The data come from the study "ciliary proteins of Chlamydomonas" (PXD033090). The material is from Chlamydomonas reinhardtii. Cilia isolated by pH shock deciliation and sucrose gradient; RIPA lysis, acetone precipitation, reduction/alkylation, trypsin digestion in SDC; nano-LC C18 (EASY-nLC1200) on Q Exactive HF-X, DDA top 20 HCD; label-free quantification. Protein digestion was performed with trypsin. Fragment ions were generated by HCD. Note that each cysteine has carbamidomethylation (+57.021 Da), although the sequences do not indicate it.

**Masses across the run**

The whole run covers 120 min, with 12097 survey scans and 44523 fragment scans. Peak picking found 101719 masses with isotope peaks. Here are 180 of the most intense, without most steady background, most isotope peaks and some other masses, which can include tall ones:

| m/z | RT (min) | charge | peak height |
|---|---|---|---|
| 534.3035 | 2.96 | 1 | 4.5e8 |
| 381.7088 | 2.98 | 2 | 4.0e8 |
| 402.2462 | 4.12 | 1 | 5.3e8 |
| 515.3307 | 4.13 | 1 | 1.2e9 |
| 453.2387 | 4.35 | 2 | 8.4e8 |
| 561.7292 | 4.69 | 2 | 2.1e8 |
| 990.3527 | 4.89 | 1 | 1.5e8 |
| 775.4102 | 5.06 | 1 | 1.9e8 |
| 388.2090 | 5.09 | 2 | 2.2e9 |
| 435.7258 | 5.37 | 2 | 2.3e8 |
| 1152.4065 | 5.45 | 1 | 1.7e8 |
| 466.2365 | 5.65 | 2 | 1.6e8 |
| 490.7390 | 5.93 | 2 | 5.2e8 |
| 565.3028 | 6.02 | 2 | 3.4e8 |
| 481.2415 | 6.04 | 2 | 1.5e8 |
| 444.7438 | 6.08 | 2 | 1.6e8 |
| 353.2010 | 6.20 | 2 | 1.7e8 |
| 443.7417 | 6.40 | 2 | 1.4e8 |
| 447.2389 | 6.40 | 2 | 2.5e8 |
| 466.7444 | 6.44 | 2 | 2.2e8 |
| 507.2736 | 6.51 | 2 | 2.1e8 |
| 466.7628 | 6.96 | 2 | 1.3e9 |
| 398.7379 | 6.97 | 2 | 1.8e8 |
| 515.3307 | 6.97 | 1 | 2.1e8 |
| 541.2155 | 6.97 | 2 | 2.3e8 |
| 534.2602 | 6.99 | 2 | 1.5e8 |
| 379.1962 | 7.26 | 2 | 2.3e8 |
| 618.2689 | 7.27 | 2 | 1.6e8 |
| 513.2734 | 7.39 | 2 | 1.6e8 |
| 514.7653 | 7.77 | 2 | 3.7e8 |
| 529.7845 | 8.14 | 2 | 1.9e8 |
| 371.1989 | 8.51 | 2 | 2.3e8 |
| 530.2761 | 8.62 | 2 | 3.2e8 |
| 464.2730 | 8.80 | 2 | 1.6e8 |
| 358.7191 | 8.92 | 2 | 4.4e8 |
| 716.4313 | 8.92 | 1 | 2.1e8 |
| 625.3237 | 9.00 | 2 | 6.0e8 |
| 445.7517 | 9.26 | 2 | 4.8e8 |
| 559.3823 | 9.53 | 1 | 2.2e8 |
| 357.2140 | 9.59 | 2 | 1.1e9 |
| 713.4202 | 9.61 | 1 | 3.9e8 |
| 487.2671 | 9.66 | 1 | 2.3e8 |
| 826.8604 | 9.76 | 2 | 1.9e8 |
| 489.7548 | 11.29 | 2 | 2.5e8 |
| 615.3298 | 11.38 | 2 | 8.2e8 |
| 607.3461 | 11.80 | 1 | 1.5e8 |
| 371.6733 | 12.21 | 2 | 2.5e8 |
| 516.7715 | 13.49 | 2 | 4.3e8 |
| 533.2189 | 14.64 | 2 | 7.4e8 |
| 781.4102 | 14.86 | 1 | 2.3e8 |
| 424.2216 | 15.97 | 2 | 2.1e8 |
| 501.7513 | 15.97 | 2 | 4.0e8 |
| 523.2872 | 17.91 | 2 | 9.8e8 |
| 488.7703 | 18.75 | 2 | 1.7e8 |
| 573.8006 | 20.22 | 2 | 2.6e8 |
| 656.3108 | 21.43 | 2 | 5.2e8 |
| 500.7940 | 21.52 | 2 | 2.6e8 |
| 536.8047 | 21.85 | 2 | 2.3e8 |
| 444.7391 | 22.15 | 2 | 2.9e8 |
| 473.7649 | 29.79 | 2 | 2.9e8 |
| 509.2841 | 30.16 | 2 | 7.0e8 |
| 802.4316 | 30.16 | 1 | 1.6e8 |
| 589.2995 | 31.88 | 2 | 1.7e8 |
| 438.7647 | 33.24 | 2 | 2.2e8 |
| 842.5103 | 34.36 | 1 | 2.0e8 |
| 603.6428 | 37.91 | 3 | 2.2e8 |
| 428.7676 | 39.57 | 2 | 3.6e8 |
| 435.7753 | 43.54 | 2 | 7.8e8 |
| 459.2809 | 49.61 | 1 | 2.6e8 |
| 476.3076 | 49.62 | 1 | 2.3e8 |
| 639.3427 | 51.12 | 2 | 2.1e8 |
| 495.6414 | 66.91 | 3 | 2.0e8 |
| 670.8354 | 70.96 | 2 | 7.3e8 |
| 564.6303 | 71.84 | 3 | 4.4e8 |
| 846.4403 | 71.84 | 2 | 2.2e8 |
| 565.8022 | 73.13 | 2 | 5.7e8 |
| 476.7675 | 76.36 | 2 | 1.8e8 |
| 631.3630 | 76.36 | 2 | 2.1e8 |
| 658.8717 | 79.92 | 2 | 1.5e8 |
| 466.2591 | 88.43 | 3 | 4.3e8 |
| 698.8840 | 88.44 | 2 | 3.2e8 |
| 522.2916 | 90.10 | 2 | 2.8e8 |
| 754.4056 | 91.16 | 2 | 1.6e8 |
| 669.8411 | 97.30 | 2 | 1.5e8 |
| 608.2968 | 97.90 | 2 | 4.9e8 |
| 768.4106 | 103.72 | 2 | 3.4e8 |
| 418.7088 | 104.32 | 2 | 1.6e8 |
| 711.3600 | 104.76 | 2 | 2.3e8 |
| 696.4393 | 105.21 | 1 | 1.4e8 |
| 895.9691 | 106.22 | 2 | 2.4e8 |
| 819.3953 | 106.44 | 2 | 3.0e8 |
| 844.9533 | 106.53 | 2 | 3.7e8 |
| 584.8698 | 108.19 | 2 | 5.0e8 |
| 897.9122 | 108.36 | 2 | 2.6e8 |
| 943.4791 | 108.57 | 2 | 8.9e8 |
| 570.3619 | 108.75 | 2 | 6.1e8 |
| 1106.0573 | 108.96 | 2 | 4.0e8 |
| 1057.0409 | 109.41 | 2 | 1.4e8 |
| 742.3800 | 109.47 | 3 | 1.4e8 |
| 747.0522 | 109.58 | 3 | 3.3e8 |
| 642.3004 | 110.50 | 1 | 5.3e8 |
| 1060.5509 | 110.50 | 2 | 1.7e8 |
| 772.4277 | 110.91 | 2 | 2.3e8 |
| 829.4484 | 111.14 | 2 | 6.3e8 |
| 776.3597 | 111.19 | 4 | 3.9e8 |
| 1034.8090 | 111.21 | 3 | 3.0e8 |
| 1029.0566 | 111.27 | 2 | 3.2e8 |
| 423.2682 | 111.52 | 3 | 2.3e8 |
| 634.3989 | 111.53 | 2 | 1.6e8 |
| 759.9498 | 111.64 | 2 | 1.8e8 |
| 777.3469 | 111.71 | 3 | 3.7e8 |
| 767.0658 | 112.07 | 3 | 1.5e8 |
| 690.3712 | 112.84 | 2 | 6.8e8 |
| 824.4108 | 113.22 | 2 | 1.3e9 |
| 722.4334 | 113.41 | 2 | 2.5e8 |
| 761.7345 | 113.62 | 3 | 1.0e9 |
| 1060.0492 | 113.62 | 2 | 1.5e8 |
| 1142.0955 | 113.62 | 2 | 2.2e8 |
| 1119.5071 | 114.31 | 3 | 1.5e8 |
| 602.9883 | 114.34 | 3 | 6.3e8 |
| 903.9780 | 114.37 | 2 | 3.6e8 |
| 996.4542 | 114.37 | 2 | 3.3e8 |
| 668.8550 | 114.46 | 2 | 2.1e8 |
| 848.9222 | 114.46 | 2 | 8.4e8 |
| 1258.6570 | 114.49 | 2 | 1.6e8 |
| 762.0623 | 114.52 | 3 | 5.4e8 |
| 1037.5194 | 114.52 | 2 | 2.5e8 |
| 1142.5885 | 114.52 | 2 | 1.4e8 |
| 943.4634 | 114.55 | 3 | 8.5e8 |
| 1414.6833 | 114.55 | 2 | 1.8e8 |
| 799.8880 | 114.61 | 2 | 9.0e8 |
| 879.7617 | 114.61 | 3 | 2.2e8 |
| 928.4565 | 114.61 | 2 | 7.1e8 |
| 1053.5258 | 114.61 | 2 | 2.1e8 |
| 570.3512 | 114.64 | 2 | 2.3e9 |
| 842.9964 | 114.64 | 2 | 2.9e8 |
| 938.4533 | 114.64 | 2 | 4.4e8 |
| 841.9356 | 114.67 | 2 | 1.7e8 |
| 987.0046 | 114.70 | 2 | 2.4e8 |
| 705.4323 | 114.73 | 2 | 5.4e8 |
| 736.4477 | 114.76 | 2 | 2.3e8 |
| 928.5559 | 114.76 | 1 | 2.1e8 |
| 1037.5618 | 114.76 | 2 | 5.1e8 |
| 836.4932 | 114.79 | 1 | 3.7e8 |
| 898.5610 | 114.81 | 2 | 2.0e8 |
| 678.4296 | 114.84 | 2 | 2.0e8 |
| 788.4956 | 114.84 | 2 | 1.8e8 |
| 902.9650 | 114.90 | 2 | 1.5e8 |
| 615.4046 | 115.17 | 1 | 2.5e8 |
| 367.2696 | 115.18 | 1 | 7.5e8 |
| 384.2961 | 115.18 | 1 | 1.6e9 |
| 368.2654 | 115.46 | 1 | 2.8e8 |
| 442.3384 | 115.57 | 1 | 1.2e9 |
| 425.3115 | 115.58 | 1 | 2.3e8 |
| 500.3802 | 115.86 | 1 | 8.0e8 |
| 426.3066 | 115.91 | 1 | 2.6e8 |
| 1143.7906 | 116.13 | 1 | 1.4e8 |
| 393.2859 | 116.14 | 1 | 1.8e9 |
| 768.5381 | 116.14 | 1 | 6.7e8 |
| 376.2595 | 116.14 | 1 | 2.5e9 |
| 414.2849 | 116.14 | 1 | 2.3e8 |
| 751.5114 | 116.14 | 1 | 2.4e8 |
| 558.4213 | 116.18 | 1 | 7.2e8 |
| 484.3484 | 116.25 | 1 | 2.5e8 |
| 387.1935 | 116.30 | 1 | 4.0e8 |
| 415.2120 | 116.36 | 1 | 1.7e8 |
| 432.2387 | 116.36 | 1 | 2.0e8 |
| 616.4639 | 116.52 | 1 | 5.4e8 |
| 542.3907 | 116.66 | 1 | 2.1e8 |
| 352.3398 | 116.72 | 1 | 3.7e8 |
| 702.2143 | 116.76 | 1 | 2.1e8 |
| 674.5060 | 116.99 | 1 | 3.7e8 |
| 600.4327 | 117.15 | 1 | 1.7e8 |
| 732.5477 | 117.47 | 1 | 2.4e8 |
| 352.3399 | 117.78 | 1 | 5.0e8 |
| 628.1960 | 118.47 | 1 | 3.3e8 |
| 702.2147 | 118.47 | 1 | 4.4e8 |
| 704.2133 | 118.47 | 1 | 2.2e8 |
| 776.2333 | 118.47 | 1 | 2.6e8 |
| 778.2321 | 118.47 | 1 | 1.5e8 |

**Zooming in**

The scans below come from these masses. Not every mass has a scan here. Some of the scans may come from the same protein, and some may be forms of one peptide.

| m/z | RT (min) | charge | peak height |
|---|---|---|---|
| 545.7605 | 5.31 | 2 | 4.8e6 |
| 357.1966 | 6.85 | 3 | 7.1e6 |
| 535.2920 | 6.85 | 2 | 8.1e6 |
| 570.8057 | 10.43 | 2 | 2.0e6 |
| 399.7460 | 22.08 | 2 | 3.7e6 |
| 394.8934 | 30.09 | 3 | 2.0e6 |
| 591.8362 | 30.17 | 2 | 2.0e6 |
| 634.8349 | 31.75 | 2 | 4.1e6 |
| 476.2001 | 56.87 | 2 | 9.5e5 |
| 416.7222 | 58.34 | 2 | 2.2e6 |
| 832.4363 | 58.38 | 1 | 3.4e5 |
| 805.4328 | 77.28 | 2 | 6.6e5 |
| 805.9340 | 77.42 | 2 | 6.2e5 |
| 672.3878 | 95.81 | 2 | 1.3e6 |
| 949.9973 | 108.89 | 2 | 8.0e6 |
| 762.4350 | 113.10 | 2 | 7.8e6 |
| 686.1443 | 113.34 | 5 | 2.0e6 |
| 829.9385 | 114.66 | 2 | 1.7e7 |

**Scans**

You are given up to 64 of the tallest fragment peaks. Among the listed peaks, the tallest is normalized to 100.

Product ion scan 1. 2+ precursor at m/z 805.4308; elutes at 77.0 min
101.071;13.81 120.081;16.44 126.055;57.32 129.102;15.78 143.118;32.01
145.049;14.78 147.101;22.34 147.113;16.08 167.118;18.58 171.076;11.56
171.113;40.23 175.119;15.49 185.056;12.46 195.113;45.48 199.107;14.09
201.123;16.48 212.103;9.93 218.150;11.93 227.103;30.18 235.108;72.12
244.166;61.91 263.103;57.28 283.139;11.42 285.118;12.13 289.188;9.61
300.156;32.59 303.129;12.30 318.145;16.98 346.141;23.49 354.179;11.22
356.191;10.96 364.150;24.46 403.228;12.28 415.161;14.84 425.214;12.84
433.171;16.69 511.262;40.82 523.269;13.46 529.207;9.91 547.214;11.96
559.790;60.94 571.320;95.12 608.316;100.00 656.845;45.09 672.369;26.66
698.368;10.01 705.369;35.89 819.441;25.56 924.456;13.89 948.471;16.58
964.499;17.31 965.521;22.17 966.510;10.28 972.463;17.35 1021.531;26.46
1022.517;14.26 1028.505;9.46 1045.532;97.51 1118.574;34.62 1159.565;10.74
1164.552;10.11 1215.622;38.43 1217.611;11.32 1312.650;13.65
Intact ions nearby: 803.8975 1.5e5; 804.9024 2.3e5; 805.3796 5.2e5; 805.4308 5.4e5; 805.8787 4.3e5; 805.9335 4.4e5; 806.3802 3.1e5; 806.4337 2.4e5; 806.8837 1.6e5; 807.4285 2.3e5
Match: SLPPPPPPEPVEEPK [confident, 99%]
Protein: EF-hand domain-containing protein (CHLRE_14g618750v5, A0A2K3CXT1)
Interpreted peaks: 129.102: y(1)-H2O, 147.113: y(1), 201.123: b(2), 244.166: y(2), 511.262: y(9)(2+), 559.790: y(10)(2+), 571.320: b(6)-H2O, 608.316: y(11)(2+), 656.845: y(12)(2+), 698.368: y(6), 705.369: y(13)(2+), 1118.574: y(10), 1215.622: y(11)
Further peaks fit a co-eluting peptide: DFTSNPEFTPANAAK (2+), giving 218.150: y(2), 263.103: b(2), 289.188: y(3), 364.150: b(3), 403.228: y(4), 672.369: y(7), 819.441: y(8), 1045.532: y(10)

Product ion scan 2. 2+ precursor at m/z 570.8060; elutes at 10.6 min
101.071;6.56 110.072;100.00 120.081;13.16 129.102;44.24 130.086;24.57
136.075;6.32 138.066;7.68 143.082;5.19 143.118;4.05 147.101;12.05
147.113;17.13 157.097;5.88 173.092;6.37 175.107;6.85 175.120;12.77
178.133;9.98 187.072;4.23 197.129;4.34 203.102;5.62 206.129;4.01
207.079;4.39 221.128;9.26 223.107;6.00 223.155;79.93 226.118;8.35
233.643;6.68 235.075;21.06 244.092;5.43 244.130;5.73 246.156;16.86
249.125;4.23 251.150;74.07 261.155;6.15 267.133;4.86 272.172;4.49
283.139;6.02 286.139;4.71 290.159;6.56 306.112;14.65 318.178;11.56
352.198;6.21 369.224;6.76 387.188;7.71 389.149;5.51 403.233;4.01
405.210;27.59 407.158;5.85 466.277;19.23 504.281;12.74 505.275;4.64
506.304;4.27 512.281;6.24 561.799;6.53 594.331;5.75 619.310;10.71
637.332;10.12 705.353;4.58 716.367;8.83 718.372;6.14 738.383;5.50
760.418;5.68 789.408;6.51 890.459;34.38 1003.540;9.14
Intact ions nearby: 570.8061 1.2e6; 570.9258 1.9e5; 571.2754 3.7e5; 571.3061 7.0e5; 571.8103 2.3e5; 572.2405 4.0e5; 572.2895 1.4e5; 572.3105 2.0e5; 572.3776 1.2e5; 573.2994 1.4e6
Match: HLTAVDVSGNK [confident, 99%]
Protein: EF-hand domain-containing protein (CHLRE_14g618750v5, A0A2K3CXT1)
Interpreted peaks: 110.072: imm(H), 129.102: y(1)-H2O, 130.086: y(1)-NH3, 147.113: y(1), 173.092: internal TA, 223.155: a(2), 244.130: y(2)-NH3, 251.150: b(2), 261.155: y(2), 286.139: internal AVD, 318.178: y(3), 352.198: b(3), 387.188: internal TAVD, 405.210: y(4), 504.281: y(5), 561.799: parent-H2O(2+), 619.310: y(6), 637.332: b(6), 718.372: y(7), 789.408: y(8), 890.459: y(9), 1003.540: y(10)

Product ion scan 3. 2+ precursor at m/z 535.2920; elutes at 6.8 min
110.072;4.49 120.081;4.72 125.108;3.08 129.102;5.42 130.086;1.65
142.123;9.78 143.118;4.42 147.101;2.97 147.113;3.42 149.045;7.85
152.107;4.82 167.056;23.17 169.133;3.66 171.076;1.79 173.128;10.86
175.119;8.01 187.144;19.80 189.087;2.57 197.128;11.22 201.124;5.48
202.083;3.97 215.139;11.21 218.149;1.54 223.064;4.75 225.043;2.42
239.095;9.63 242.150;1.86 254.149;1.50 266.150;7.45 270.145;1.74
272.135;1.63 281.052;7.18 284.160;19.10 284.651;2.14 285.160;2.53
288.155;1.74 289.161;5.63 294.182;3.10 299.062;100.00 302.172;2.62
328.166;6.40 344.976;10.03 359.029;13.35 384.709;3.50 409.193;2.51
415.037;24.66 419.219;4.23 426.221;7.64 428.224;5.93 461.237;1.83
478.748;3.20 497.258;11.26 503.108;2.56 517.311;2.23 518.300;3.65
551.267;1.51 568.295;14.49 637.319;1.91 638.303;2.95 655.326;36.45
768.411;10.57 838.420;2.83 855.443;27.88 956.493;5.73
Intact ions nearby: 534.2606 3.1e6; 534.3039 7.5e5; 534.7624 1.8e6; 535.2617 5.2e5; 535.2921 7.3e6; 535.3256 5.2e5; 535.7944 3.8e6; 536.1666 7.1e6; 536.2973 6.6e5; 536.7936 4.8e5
Match: LTSLSAAHNR [confident, 99%]
Protein: EF-hand domain-containing protein (CHLRE_14g618750v5, A0A2K3CXT1)
Interpreted peaks: 110.072: imm(H), 171.076: internal TS-H2O, 173.128: internal SL-CO, 175.119: y(1), 187.144: a(2), 189.087: internal TS, 197.128: b(2)-H2O, 201.124: internal SL, 215.139: b(2), 270.145: internal SLS-H2O, 272.135: y(2)-NH3, 284.160: b(3)-H2O, 284.651: y(5)(2+), 288.155: internal SLS, 289.161: y(2), 302.172: b(3), 328.166: y(6)(2+), 384.709: y(7)(2+), 409.193: y(3)-NH3, 419.219: y(8)-H2O(2+), 426.221: y(3), 428.224: y(8)(2+), 478.748: y(9)(2+), 497.258: y(4), 551.267: y(5)-NH3, 568.295: y(5), 637.319: y(6)-H2O, 638.303: y(6)-NH3, 655.326: y(6), 768.411: y(7), 838.420: y(8)-NH3, 855.443: y(8), 956.493: y(9)

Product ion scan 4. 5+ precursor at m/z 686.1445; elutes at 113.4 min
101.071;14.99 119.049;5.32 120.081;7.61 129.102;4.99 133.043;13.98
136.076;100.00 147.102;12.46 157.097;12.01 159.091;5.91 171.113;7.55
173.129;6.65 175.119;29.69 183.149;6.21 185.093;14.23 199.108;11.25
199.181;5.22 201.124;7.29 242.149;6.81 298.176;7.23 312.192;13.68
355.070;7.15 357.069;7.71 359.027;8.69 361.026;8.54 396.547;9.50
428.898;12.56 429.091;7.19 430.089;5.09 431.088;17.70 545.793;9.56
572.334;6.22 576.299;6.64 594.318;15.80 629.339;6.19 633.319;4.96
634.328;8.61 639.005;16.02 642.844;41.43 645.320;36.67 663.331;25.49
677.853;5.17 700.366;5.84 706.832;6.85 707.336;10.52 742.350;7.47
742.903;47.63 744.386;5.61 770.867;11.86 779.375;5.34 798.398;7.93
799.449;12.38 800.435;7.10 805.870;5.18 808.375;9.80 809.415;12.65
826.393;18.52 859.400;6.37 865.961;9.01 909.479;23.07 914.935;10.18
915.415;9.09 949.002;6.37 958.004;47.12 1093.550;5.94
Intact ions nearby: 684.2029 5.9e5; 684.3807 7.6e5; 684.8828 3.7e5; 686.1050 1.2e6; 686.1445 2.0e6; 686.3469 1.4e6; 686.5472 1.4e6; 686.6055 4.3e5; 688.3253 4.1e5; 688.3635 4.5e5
Match: TPLPFGSPHWYEAGCQLISPPPHRPLEADR isolated at M+1 [probable, 90%]
Protein: EF-hand domain-containing protein (CHLRE_14g618750v5, A0A2K3CXT1)
Interpreted peaks: 101.071: imm(Q), 120.081: imm(F), 133.043: imm(C(cam)), 136.076: imm(Y), 157.097: internal SP-CO, 159.091: imm(W), 171.113: a(2), 173.129: internal IS-CO, 175.119: y(1), 185.093: internal SP, 199.108: b(2), 201.124: internal IS, 242.149: internal QL, 298.176: internal ISP, 312.192: b(3), 396.547: y(10)(3+), 428.898: y(11)(3+), 545.793: y(9)(2+), 594.318: y(10)(2+), 634.328: y(11)-NH3(2+), 642.844: y(11)(2+), 677.853: y(12)-NH3(2+), 700.366: b(7), 706.832: b(12)(2+), 707.336: b(12)(2+) 13C, 742.350: b(13)(2+), 742.903: y(13)(2+), 770.867: b(14)(2+), 799.449: y(14)(2+)

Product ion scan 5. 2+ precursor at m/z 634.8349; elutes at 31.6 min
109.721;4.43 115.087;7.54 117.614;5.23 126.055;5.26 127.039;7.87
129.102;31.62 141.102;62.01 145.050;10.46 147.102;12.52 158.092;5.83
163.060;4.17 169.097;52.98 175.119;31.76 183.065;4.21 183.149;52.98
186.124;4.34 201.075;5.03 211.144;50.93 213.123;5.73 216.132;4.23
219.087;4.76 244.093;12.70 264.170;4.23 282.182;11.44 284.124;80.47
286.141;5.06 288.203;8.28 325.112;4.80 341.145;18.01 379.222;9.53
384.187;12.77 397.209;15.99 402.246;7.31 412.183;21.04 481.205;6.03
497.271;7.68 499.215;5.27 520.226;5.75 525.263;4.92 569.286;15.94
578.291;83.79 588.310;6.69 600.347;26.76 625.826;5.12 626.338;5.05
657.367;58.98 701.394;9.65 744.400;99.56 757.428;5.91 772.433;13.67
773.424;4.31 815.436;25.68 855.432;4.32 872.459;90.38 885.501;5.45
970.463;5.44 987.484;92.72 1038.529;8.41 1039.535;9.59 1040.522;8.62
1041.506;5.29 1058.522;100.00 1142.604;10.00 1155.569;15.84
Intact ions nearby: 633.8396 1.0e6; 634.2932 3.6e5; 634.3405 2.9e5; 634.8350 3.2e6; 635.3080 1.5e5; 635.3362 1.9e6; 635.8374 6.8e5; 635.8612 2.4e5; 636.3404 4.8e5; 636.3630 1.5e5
Match: LPADGASGPTNLR [confident, 99%]
Protein: EF-hand domain-containing protein (CHLRE_14g618750v5, A0A2K3CXT1)
Interpreted peaks: 141.102: internal PA-CO, 158.092: y(1)-NH3, 169.097: internal PA, 175.119: y(1), 183.149: a(2), 211.144: b(2), 244.093: internal ADG, 264.170: b(3)-H2O, 282.182: b(3), 284.124: internal PAD, 288.203: y(2), 341.145: internal PADG, 397.209: b(4), 402.246: y(3), 412.183: internal PADGA, 497.271: a(6), 499.215: internal PADGAS, 525.263: b(6), 569.286: y(12)-H2O(2+), 578.291: y(12)(2+), 600.347: y(5), 625.826: parent-H2O(2+), 657.367: y(6), 744.400: y(7), 815.436: y(8), 855.432: y(9)-NH3, 872.459: y(9), 970.463: y(10)-NH3, 987.484: y(10), 1058.522: y(11), 1155.569: y(12)

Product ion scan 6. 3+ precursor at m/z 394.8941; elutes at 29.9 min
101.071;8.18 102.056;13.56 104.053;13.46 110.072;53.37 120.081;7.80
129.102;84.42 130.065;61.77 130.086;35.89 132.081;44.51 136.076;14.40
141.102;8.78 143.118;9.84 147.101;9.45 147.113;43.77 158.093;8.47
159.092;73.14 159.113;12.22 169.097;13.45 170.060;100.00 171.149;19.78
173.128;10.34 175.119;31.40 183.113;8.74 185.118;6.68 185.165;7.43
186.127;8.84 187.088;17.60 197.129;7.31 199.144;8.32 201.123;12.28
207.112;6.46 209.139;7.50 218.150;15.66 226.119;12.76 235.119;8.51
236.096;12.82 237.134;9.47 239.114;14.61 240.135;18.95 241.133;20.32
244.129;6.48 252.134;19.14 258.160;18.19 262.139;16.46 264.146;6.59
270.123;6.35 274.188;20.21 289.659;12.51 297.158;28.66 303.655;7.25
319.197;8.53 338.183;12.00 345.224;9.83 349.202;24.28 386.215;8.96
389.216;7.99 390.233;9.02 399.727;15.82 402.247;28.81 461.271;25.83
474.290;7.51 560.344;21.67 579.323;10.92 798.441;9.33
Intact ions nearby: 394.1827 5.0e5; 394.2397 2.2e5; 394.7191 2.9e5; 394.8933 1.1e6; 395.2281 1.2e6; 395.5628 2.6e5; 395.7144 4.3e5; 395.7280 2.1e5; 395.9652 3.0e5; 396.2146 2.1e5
Match: WVVTHVAATAK [confident, 99%]
Protein: EF-hand domain-containing protein (CHLRE_14g618750v5, A0A2K3CXT1)
Interpreted peaks: 110.072: imm(H), 129.102: y(1)-H2O, 130.086: y(1)-NH3, 147.113: y(1), 159.092: imm(W), 201.123: y(2)-NH3, 218.150: y(2), 226.119: internal AAT-H2O, 244.129: internal AAT, 258.160: a(2), 319.197: y(3), 338.183: internal VTH, 349.202: y(7)(2+), 389.216: parent-NH3(3+), 390.233: y(4), 399.727: y(8)(2+), 461.271: y(5), 560.344: y(6), 798.441: y(8)

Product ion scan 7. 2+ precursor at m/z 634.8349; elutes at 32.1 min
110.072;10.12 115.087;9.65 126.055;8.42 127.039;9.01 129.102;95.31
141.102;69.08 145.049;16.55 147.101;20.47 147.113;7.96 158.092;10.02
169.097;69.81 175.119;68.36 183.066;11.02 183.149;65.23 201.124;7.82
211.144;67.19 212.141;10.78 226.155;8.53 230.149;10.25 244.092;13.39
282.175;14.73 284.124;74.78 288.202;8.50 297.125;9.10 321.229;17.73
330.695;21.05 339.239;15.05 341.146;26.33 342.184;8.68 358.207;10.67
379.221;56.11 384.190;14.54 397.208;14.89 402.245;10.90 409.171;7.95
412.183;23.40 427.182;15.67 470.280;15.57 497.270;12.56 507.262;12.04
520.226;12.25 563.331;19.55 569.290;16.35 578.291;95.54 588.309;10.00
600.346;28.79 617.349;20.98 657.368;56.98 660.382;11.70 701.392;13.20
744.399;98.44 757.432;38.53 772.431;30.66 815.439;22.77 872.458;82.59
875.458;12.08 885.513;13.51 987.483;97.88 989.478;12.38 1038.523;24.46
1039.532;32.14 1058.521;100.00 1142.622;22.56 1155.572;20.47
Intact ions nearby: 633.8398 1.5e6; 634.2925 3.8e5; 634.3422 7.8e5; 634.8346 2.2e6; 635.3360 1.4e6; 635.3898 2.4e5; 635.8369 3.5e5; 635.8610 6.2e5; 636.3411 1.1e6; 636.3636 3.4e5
Same precursor as scan 5. Shared peaks include scan 5's y(6), y(7), y(8), y(9), y(10), y(11), y(12) and y(12)(2+).
Match: LPADGASGPTNLR [confident, 99%]
Protein: EF-hand domain-containing protein (CHLRE_14g618750v5, A0A2K3CXT1)
Interpreted peaks: 141.102: internal PA-CO, 158.092: y(1)-NH3, 169.097: internal PA, 175.119: y(1), 183.149: a(2), 211.144: b(2), 244.092: internal ADG, 284.124: internal PAD, 288.202: y(2), 341.146: internal PADG, 397.208: b(4), 402.245: y(3), 412.183: internal PADGA, 569.290: y(12)-H2O(2+), 578.291: y(12)(2+), 600.346: y(5), 657.368: y(6), 744.399: y(7), 815.439: y(8), 872.458: y(9), 987.483: y(10), 1058.521: y(11), 1155.572: y(12)

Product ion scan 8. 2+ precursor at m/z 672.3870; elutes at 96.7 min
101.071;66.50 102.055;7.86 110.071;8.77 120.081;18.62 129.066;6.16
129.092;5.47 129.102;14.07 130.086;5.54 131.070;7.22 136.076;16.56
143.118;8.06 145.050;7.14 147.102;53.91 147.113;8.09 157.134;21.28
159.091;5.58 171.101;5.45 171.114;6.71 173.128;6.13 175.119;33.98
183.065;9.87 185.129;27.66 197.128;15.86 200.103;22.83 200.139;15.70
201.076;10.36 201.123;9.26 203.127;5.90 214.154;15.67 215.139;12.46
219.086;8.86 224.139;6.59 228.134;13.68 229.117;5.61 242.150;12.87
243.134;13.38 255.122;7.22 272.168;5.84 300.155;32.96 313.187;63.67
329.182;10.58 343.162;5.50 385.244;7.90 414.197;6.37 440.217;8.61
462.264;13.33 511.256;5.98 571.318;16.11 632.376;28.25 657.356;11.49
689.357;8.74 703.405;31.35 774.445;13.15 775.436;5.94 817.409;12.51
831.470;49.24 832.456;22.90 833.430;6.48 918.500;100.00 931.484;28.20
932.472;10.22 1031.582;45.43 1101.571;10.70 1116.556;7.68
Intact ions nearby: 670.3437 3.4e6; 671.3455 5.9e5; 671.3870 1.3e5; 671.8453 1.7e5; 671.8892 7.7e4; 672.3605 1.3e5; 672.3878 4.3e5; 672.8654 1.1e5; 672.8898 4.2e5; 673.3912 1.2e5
Match: LAQLSGAAGLSSLR [confident, 99%]
Protein: EF-hand domain-containing protein (CHLRE_14g618750v5, A0A2K3CXT1)
Interpreted peaks: 101.071: imm(Q), 129.066: internal GA, 143.118: internal GL-CO, 157.134: a(2), 171.114: internal GL, 173.128: internal LS-CO, 175.119: y(1), 185.129: b(2), 200.103: internal AQ, 201.123: internal LS, 214.154: internal QL-CO, 242.150: internal QL, 313.187: b(3), 329.182: internal QLS, 462.264: y(4), 571.318: y(12)-H2O(2+), 632.376: y(6), 703.405: y(7), 774.445: y(8), 831.470: y(9), 918.500: y(10), 1031.582: y(11)

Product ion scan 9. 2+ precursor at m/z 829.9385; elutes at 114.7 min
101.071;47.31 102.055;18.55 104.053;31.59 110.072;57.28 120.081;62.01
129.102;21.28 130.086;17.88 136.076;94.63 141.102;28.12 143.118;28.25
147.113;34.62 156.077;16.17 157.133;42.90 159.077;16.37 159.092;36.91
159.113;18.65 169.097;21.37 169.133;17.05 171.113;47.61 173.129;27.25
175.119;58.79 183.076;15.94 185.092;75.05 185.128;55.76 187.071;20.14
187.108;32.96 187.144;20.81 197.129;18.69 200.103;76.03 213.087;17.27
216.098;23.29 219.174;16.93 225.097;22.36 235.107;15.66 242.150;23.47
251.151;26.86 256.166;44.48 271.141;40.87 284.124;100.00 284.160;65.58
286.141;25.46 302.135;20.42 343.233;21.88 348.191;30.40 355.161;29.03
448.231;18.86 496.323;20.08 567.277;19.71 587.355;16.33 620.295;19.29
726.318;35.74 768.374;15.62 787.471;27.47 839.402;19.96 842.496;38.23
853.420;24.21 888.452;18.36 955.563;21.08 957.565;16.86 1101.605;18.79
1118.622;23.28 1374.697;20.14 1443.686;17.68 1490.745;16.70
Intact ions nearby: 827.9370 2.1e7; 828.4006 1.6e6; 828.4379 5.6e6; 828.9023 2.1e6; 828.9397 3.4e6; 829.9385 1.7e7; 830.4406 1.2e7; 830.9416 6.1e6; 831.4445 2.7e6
Match: not identified

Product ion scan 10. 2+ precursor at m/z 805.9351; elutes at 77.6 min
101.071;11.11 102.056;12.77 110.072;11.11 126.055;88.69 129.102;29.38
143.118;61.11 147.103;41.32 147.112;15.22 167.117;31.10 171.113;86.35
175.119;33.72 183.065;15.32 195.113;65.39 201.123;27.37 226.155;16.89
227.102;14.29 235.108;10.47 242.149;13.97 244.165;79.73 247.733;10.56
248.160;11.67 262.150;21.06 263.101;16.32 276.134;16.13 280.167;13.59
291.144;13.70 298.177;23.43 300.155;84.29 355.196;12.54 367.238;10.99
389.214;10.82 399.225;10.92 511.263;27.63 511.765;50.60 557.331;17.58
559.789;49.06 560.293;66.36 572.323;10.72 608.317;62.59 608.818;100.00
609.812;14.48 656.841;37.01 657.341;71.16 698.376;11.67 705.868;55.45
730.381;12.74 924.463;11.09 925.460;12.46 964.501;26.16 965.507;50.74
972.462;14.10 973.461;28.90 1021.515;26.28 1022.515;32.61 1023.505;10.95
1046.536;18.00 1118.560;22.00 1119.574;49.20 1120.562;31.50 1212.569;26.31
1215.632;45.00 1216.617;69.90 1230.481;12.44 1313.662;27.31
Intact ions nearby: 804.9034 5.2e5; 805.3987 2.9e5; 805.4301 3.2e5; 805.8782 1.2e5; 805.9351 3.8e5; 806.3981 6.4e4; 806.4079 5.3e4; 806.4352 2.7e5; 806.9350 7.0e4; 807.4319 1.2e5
Match: SLPPPPPPEPVEEPK isolated at M+1 [probable, 90%]
Protein: EF-hand domain-containing protein (CHLRE_14g618750v5, A0A2K3CXT1)
Interpreted peaks: 102.056: imm(E), 129.102: y(1)-H2O, 147.112: y(1), 201.123: b(2), 226.155: y(2)-H2O, 244.165: y(2), 280.167: b(3)-H2O, 298.177: b(3), 355.196: y(3)-H2O, 511.263: y(9)(2+), 511.765: y(9)(2+) 13C, 559.789: y(10)(2+), 560.293: y(10)(2+) 13C, 608.317: y(11)(2+), 608.818: y(11)(2+) 13C, 656.841: y(12)(2+), 657.341: y(12)(2+) 13C, 698.376: y(6), 924.463: y(8), 925.460: y(8) 13C, 1021.515: y(9), 1022.515: y(9) 13C, 1118.560: y(10), 1215.632: y(11)

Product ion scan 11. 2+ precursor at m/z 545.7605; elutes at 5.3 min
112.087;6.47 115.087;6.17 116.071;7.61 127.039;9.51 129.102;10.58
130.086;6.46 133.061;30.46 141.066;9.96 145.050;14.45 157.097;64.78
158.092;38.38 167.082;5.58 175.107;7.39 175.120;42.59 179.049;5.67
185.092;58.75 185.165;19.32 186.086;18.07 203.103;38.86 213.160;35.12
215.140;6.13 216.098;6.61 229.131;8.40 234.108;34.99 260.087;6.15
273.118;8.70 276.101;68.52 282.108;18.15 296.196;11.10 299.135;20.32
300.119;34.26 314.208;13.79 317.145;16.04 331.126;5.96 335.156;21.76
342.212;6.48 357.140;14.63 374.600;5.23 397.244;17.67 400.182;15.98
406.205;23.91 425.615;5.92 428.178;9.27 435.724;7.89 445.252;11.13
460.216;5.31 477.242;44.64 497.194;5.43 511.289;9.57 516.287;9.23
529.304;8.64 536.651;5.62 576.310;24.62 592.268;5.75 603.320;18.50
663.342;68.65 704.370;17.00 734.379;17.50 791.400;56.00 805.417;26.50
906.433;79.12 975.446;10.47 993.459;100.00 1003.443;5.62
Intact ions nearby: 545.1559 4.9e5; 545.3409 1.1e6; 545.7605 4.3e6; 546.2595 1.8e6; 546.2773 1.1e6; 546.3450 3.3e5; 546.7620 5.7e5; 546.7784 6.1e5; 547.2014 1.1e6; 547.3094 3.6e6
Match: PSDGASVAGSSR [confident, 99%]
Protein: EF-hand domain-containing protein (CHLRE_14g618750v5, A0A2K3CXT1)
Interpreted peaks: 112.087: imm(R-NH3), 157.097: a(2), 158.092: y(1)-NH3, 167.082: b(2)-H2O, 175.120: y(1), 185.092: b(2), 216.098: internal GAS, 260.087: internal SDG, 282.108: b(3)-H2O, 300.119: b(3), 331.126: internal SDGA, 357.140: b(4), 400.182: a(5), 406.205: y(4), 428.178: b(5), 460.216: y(5)-NH3, 477.242: y(5), 497.194: b(6)-H2O, 576.310: y(6), 663.342: y(7), 734.379: y(8), 791.400: y(9), 906.433: y(10), 975.446: y(11)-H2O, 993.459: y(11)

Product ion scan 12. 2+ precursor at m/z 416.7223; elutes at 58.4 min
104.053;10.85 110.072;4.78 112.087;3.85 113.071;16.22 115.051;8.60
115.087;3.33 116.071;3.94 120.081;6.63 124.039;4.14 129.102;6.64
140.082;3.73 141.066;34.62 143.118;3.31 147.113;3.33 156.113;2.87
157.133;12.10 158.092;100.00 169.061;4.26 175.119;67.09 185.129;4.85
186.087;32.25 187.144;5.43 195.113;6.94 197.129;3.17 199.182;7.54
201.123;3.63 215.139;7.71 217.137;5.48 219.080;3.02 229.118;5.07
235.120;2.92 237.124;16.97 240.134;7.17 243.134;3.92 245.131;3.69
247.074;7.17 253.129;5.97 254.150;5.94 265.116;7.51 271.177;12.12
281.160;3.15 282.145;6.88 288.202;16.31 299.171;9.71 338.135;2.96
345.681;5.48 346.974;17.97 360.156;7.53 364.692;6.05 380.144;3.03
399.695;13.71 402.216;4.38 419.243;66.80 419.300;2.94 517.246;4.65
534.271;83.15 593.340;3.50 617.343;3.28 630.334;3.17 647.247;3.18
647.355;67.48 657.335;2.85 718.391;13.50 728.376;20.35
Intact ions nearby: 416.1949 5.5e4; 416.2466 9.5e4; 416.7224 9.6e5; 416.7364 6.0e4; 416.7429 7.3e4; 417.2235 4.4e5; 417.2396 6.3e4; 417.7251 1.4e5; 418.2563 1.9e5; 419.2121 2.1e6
Match: NALDMLR [confident, 99%]
Protein: EF-hand domain-containing protein (CHLRE_14g618750v5, A0A2K3CXT1)
Interpreted peaks: 104.053: imm(M), 112.087: imm(R-NH3), 157.133: internal AL-CO, 158.092: a(2), 169.061: b(2)-NH3, 175.119: y(1), 185.129: internal AL, 186.087: b(2), 201.123: internal LD-CO, 217.137: internal ML-CO, 219.080: internal DM-CO, 229.118: internal LD, 245.131: internal ML, 247.074: internal DM, 271.177: a(3), 281.160: b(3)-H2O, 282.145: b(3)-NH3, 288.202: y(2), 299.171: b(3), 360.156: internal LDM, 402.216: y(3)-NH3, 419.243: y(3), 517.246: y(4)-NH3, 534.271: y(4), 630.334: y(5)-NH3, 647.355: y(5), 718.391: y(6)

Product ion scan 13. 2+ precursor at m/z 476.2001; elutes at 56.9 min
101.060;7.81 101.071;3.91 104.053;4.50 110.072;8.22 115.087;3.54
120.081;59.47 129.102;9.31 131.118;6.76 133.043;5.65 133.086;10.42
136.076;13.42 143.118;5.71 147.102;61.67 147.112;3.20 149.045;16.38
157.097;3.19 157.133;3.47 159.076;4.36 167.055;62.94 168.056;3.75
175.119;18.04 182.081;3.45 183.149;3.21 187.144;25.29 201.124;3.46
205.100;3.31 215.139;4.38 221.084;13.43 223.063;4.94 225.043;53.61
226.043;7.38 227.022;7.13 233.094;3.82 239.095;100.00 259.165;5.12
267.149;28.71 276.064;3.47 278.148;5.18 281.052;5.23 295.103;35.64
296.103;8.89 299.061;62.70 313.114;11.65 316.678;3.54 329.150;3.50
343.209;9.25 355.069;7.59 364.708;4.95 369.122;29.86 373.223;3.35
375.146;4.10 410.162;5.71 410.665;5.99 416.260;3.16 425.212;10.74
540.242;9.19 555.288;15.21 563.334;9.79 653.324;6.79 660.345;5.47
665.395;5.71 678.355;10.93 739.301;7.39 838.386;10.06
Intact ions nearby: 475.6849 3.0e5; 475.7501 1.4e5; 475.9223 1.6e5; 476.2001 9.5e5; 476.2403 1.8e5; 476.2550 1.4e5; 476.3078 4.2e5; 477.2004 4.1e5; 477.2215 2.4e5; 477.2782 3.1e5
Match: no reliable match

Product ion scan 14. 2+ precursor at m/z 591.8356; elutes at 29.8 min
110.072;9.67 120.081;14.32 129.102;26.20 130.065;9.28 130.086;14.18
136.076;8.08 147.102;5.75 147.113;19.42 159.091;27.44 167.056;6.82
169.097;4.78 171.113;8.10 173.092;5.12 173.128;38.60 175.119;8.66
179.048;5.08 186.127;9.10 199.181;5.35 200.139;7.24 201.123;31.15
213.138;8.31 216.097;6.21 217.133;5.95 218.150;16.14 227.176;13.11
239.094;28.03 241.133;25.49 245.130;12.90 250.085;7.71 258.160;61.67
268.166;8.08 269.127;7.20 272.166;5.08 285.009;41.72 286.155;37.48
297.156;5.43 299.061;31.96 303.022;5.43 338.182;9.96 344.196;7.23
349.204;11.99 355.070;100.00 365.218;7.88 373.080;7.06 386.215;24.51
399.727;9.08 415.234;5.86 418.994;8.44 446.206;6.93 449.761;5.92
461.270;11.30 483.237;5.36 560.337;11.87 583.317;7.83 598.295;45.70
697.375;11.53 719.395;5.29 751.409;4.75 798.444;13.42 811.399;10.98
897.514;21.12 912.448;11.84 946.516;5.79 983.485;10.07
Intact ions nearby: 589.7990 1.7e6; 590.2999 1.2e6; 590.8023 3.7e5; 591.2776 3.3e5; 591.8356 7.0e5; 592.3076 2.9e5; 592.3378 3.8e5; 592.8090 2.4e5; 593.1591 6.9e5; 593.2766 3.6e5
The same neutral mass as scan 6, at another charge and at about the same time. Recurring here: scan 6's y(1), y(2), y(5), y(6), y(7)(2+), y(8) and y(8)(2+).
Match: WVVTHVAATAK [confident, 99%]
Protein: EF-hand domain-containing protein (CHLRE_14g618750v5, A0A2K3CXT1)
Interpreted peaks: 110.072: imm(H), 129.102: y(1)-H2O, 130.086: y(1)-NH3, 147.113: y(1), 159.091: imm(W), 200.139: y(2)-H2O, 201.123: y(2)-NH3, 218.150: y(2), 258.160: a(2), 286.155: b(2), 338.182: internal VTH, 349.204: y(7)(2+), 399.727: y(8)(2+), 461.270: y(5), 560.337: y(6), 583.317: parent-NH3(2+), 798.444: y(8), 897.514: y(9)
Further peaks fit a co-eluting peptide: SLATNVPDGGPR (2+), giving 175.119: y(1), 386.215: y(4), 598.295: y(6), 912.448: y(9), 983.485: y(10)

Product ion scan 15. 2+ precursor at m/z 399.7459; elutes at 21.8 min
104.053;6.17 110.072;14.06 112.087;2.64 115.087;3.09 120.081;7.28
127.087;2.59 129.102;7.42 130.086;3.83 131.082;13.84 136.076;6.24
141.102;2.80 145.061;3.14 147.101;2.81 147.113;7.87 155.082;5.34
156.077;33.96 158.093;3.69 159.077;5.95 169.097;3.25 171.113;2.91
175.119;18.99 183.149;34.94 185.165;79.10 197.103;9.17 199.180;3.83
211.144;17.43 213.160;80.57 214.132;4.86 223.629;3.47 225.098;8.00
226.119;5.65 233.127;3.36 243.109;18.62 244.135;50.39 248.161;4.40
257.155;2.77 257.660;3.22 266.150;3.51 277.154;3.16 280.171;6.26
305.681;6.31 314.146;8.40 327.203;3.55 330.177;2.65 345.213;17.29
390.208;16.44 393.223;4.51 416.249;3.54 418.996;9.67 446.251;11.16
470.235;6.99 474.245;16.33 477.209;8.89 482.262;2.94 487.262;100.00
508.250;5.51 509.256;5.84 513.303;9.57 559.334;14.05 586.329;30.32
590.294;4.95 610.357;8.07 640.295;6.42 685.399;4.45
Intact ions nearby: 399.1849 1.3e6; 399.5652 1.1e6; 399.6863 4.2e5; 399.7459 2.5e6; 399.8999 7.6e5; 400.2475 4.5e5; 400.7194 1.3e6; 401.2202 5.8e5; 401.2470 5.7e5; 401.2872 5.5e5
Match: LVVPGASR [confident, 99%]
Protein: EF-hand domain-containing protein (CHLRE_14g618750v5, A0A2K3CXT1)
Interpreted peaks: 112.087: imm(R-NH3), 127.087: internal PG-CO, 131.082: internal AS-CO, 155.082: internal PG, 158.093: y(1)-NH3, 159.077: internal AS, 175.119: y(1), 185.165: a(2), 213.160: b(2), 226.119: internal PGA, 244.135: y(5)(2+), 390.208: y(4), 470.235: y(5)-NH3, 487.262: y(5), 586.329: y(6), 685.399: y(7)

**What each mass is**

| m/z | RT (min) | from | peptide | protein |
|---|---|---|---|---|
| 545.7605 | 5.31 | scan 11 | PSDGASVAGSSR | EF-hand domain-containing protein (A0A2K3CXT1) |
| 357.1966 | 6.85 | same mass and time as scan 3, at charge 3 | LTSLSAAHNR | EF-hand domain-containing protein (A0A2K3CXT1) |
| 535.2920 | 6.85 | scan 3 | LTSLSAAHNR | EF-hand domain-containing protein (A0A2K3CXT1) |
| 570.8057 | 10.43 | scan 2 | HLTAVDVSGNK | EF-hand domain-containing protein (A0A2K3CXT1) |
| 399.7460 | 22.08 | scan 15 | LVVPGASR | EF-hand domain-containing protein (A0A2K3CXT1) |
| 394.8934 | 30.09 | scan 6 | WVVTHVAATAK | EF-hand domain-containing protein (A0A2K3CXT1) |
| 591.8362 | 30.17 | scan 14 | WVVTHVAATAK | EF-hand domain-containing protein (A0A2K3CXT1) |
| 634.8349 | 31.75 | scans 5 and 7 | LPADGASGPTNLR | EF-hand domain-containing protein (A0A2K3CXT1) |
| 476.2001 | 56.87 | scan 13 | unknown | - |
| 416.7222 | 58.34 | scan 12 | NALDMLR | EF-hand domain-containing protein (A0A2K3CXT1) |
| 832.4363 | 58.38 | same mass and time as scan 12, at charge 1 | NALDMLR | EF-hand domain-containing protein (A0A2K3CXT1) |
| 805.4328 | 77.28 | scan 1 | SLPPPPPPEPVEEPK | EF-hand domain-containing protein (A0A2K3CXT1) |
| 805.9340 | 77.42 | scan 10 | SLPPPPPPEPVEEPK isolated at M+1 | EF-hand domain-containing protein (A0A2K3CXT1) |
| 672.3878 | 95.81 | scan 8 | LAQLSGAAGLSSLR | EF-hand domain-containing protein (A0A2K3CXT1) |
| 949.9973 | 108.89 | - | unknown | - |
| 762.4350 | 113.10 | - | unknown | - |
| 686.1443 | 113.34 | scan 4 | TPLPFGSPHWYEAGCQLISPPPHRPLEADR isolated at M+1 | EF-hand domain-containing protein (A0A2K3CXT1) |
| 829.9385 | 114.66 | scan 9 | unknown | - |

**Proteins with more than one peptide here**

- Scans 1, 2, 3, 4, 5, 6, 7, 8, 10, 11, 12, 14 and 15: 10 peptides of EF-hand domain-containing protein (CHLRE_14g618750v5, A0A2K3CXT1). These scans cover residues 2-13, 30-44, 113-123, 132-144, 151-157, 165-174, 242-255, 493-503, 849-878 and 884-891 of its 1138 residues.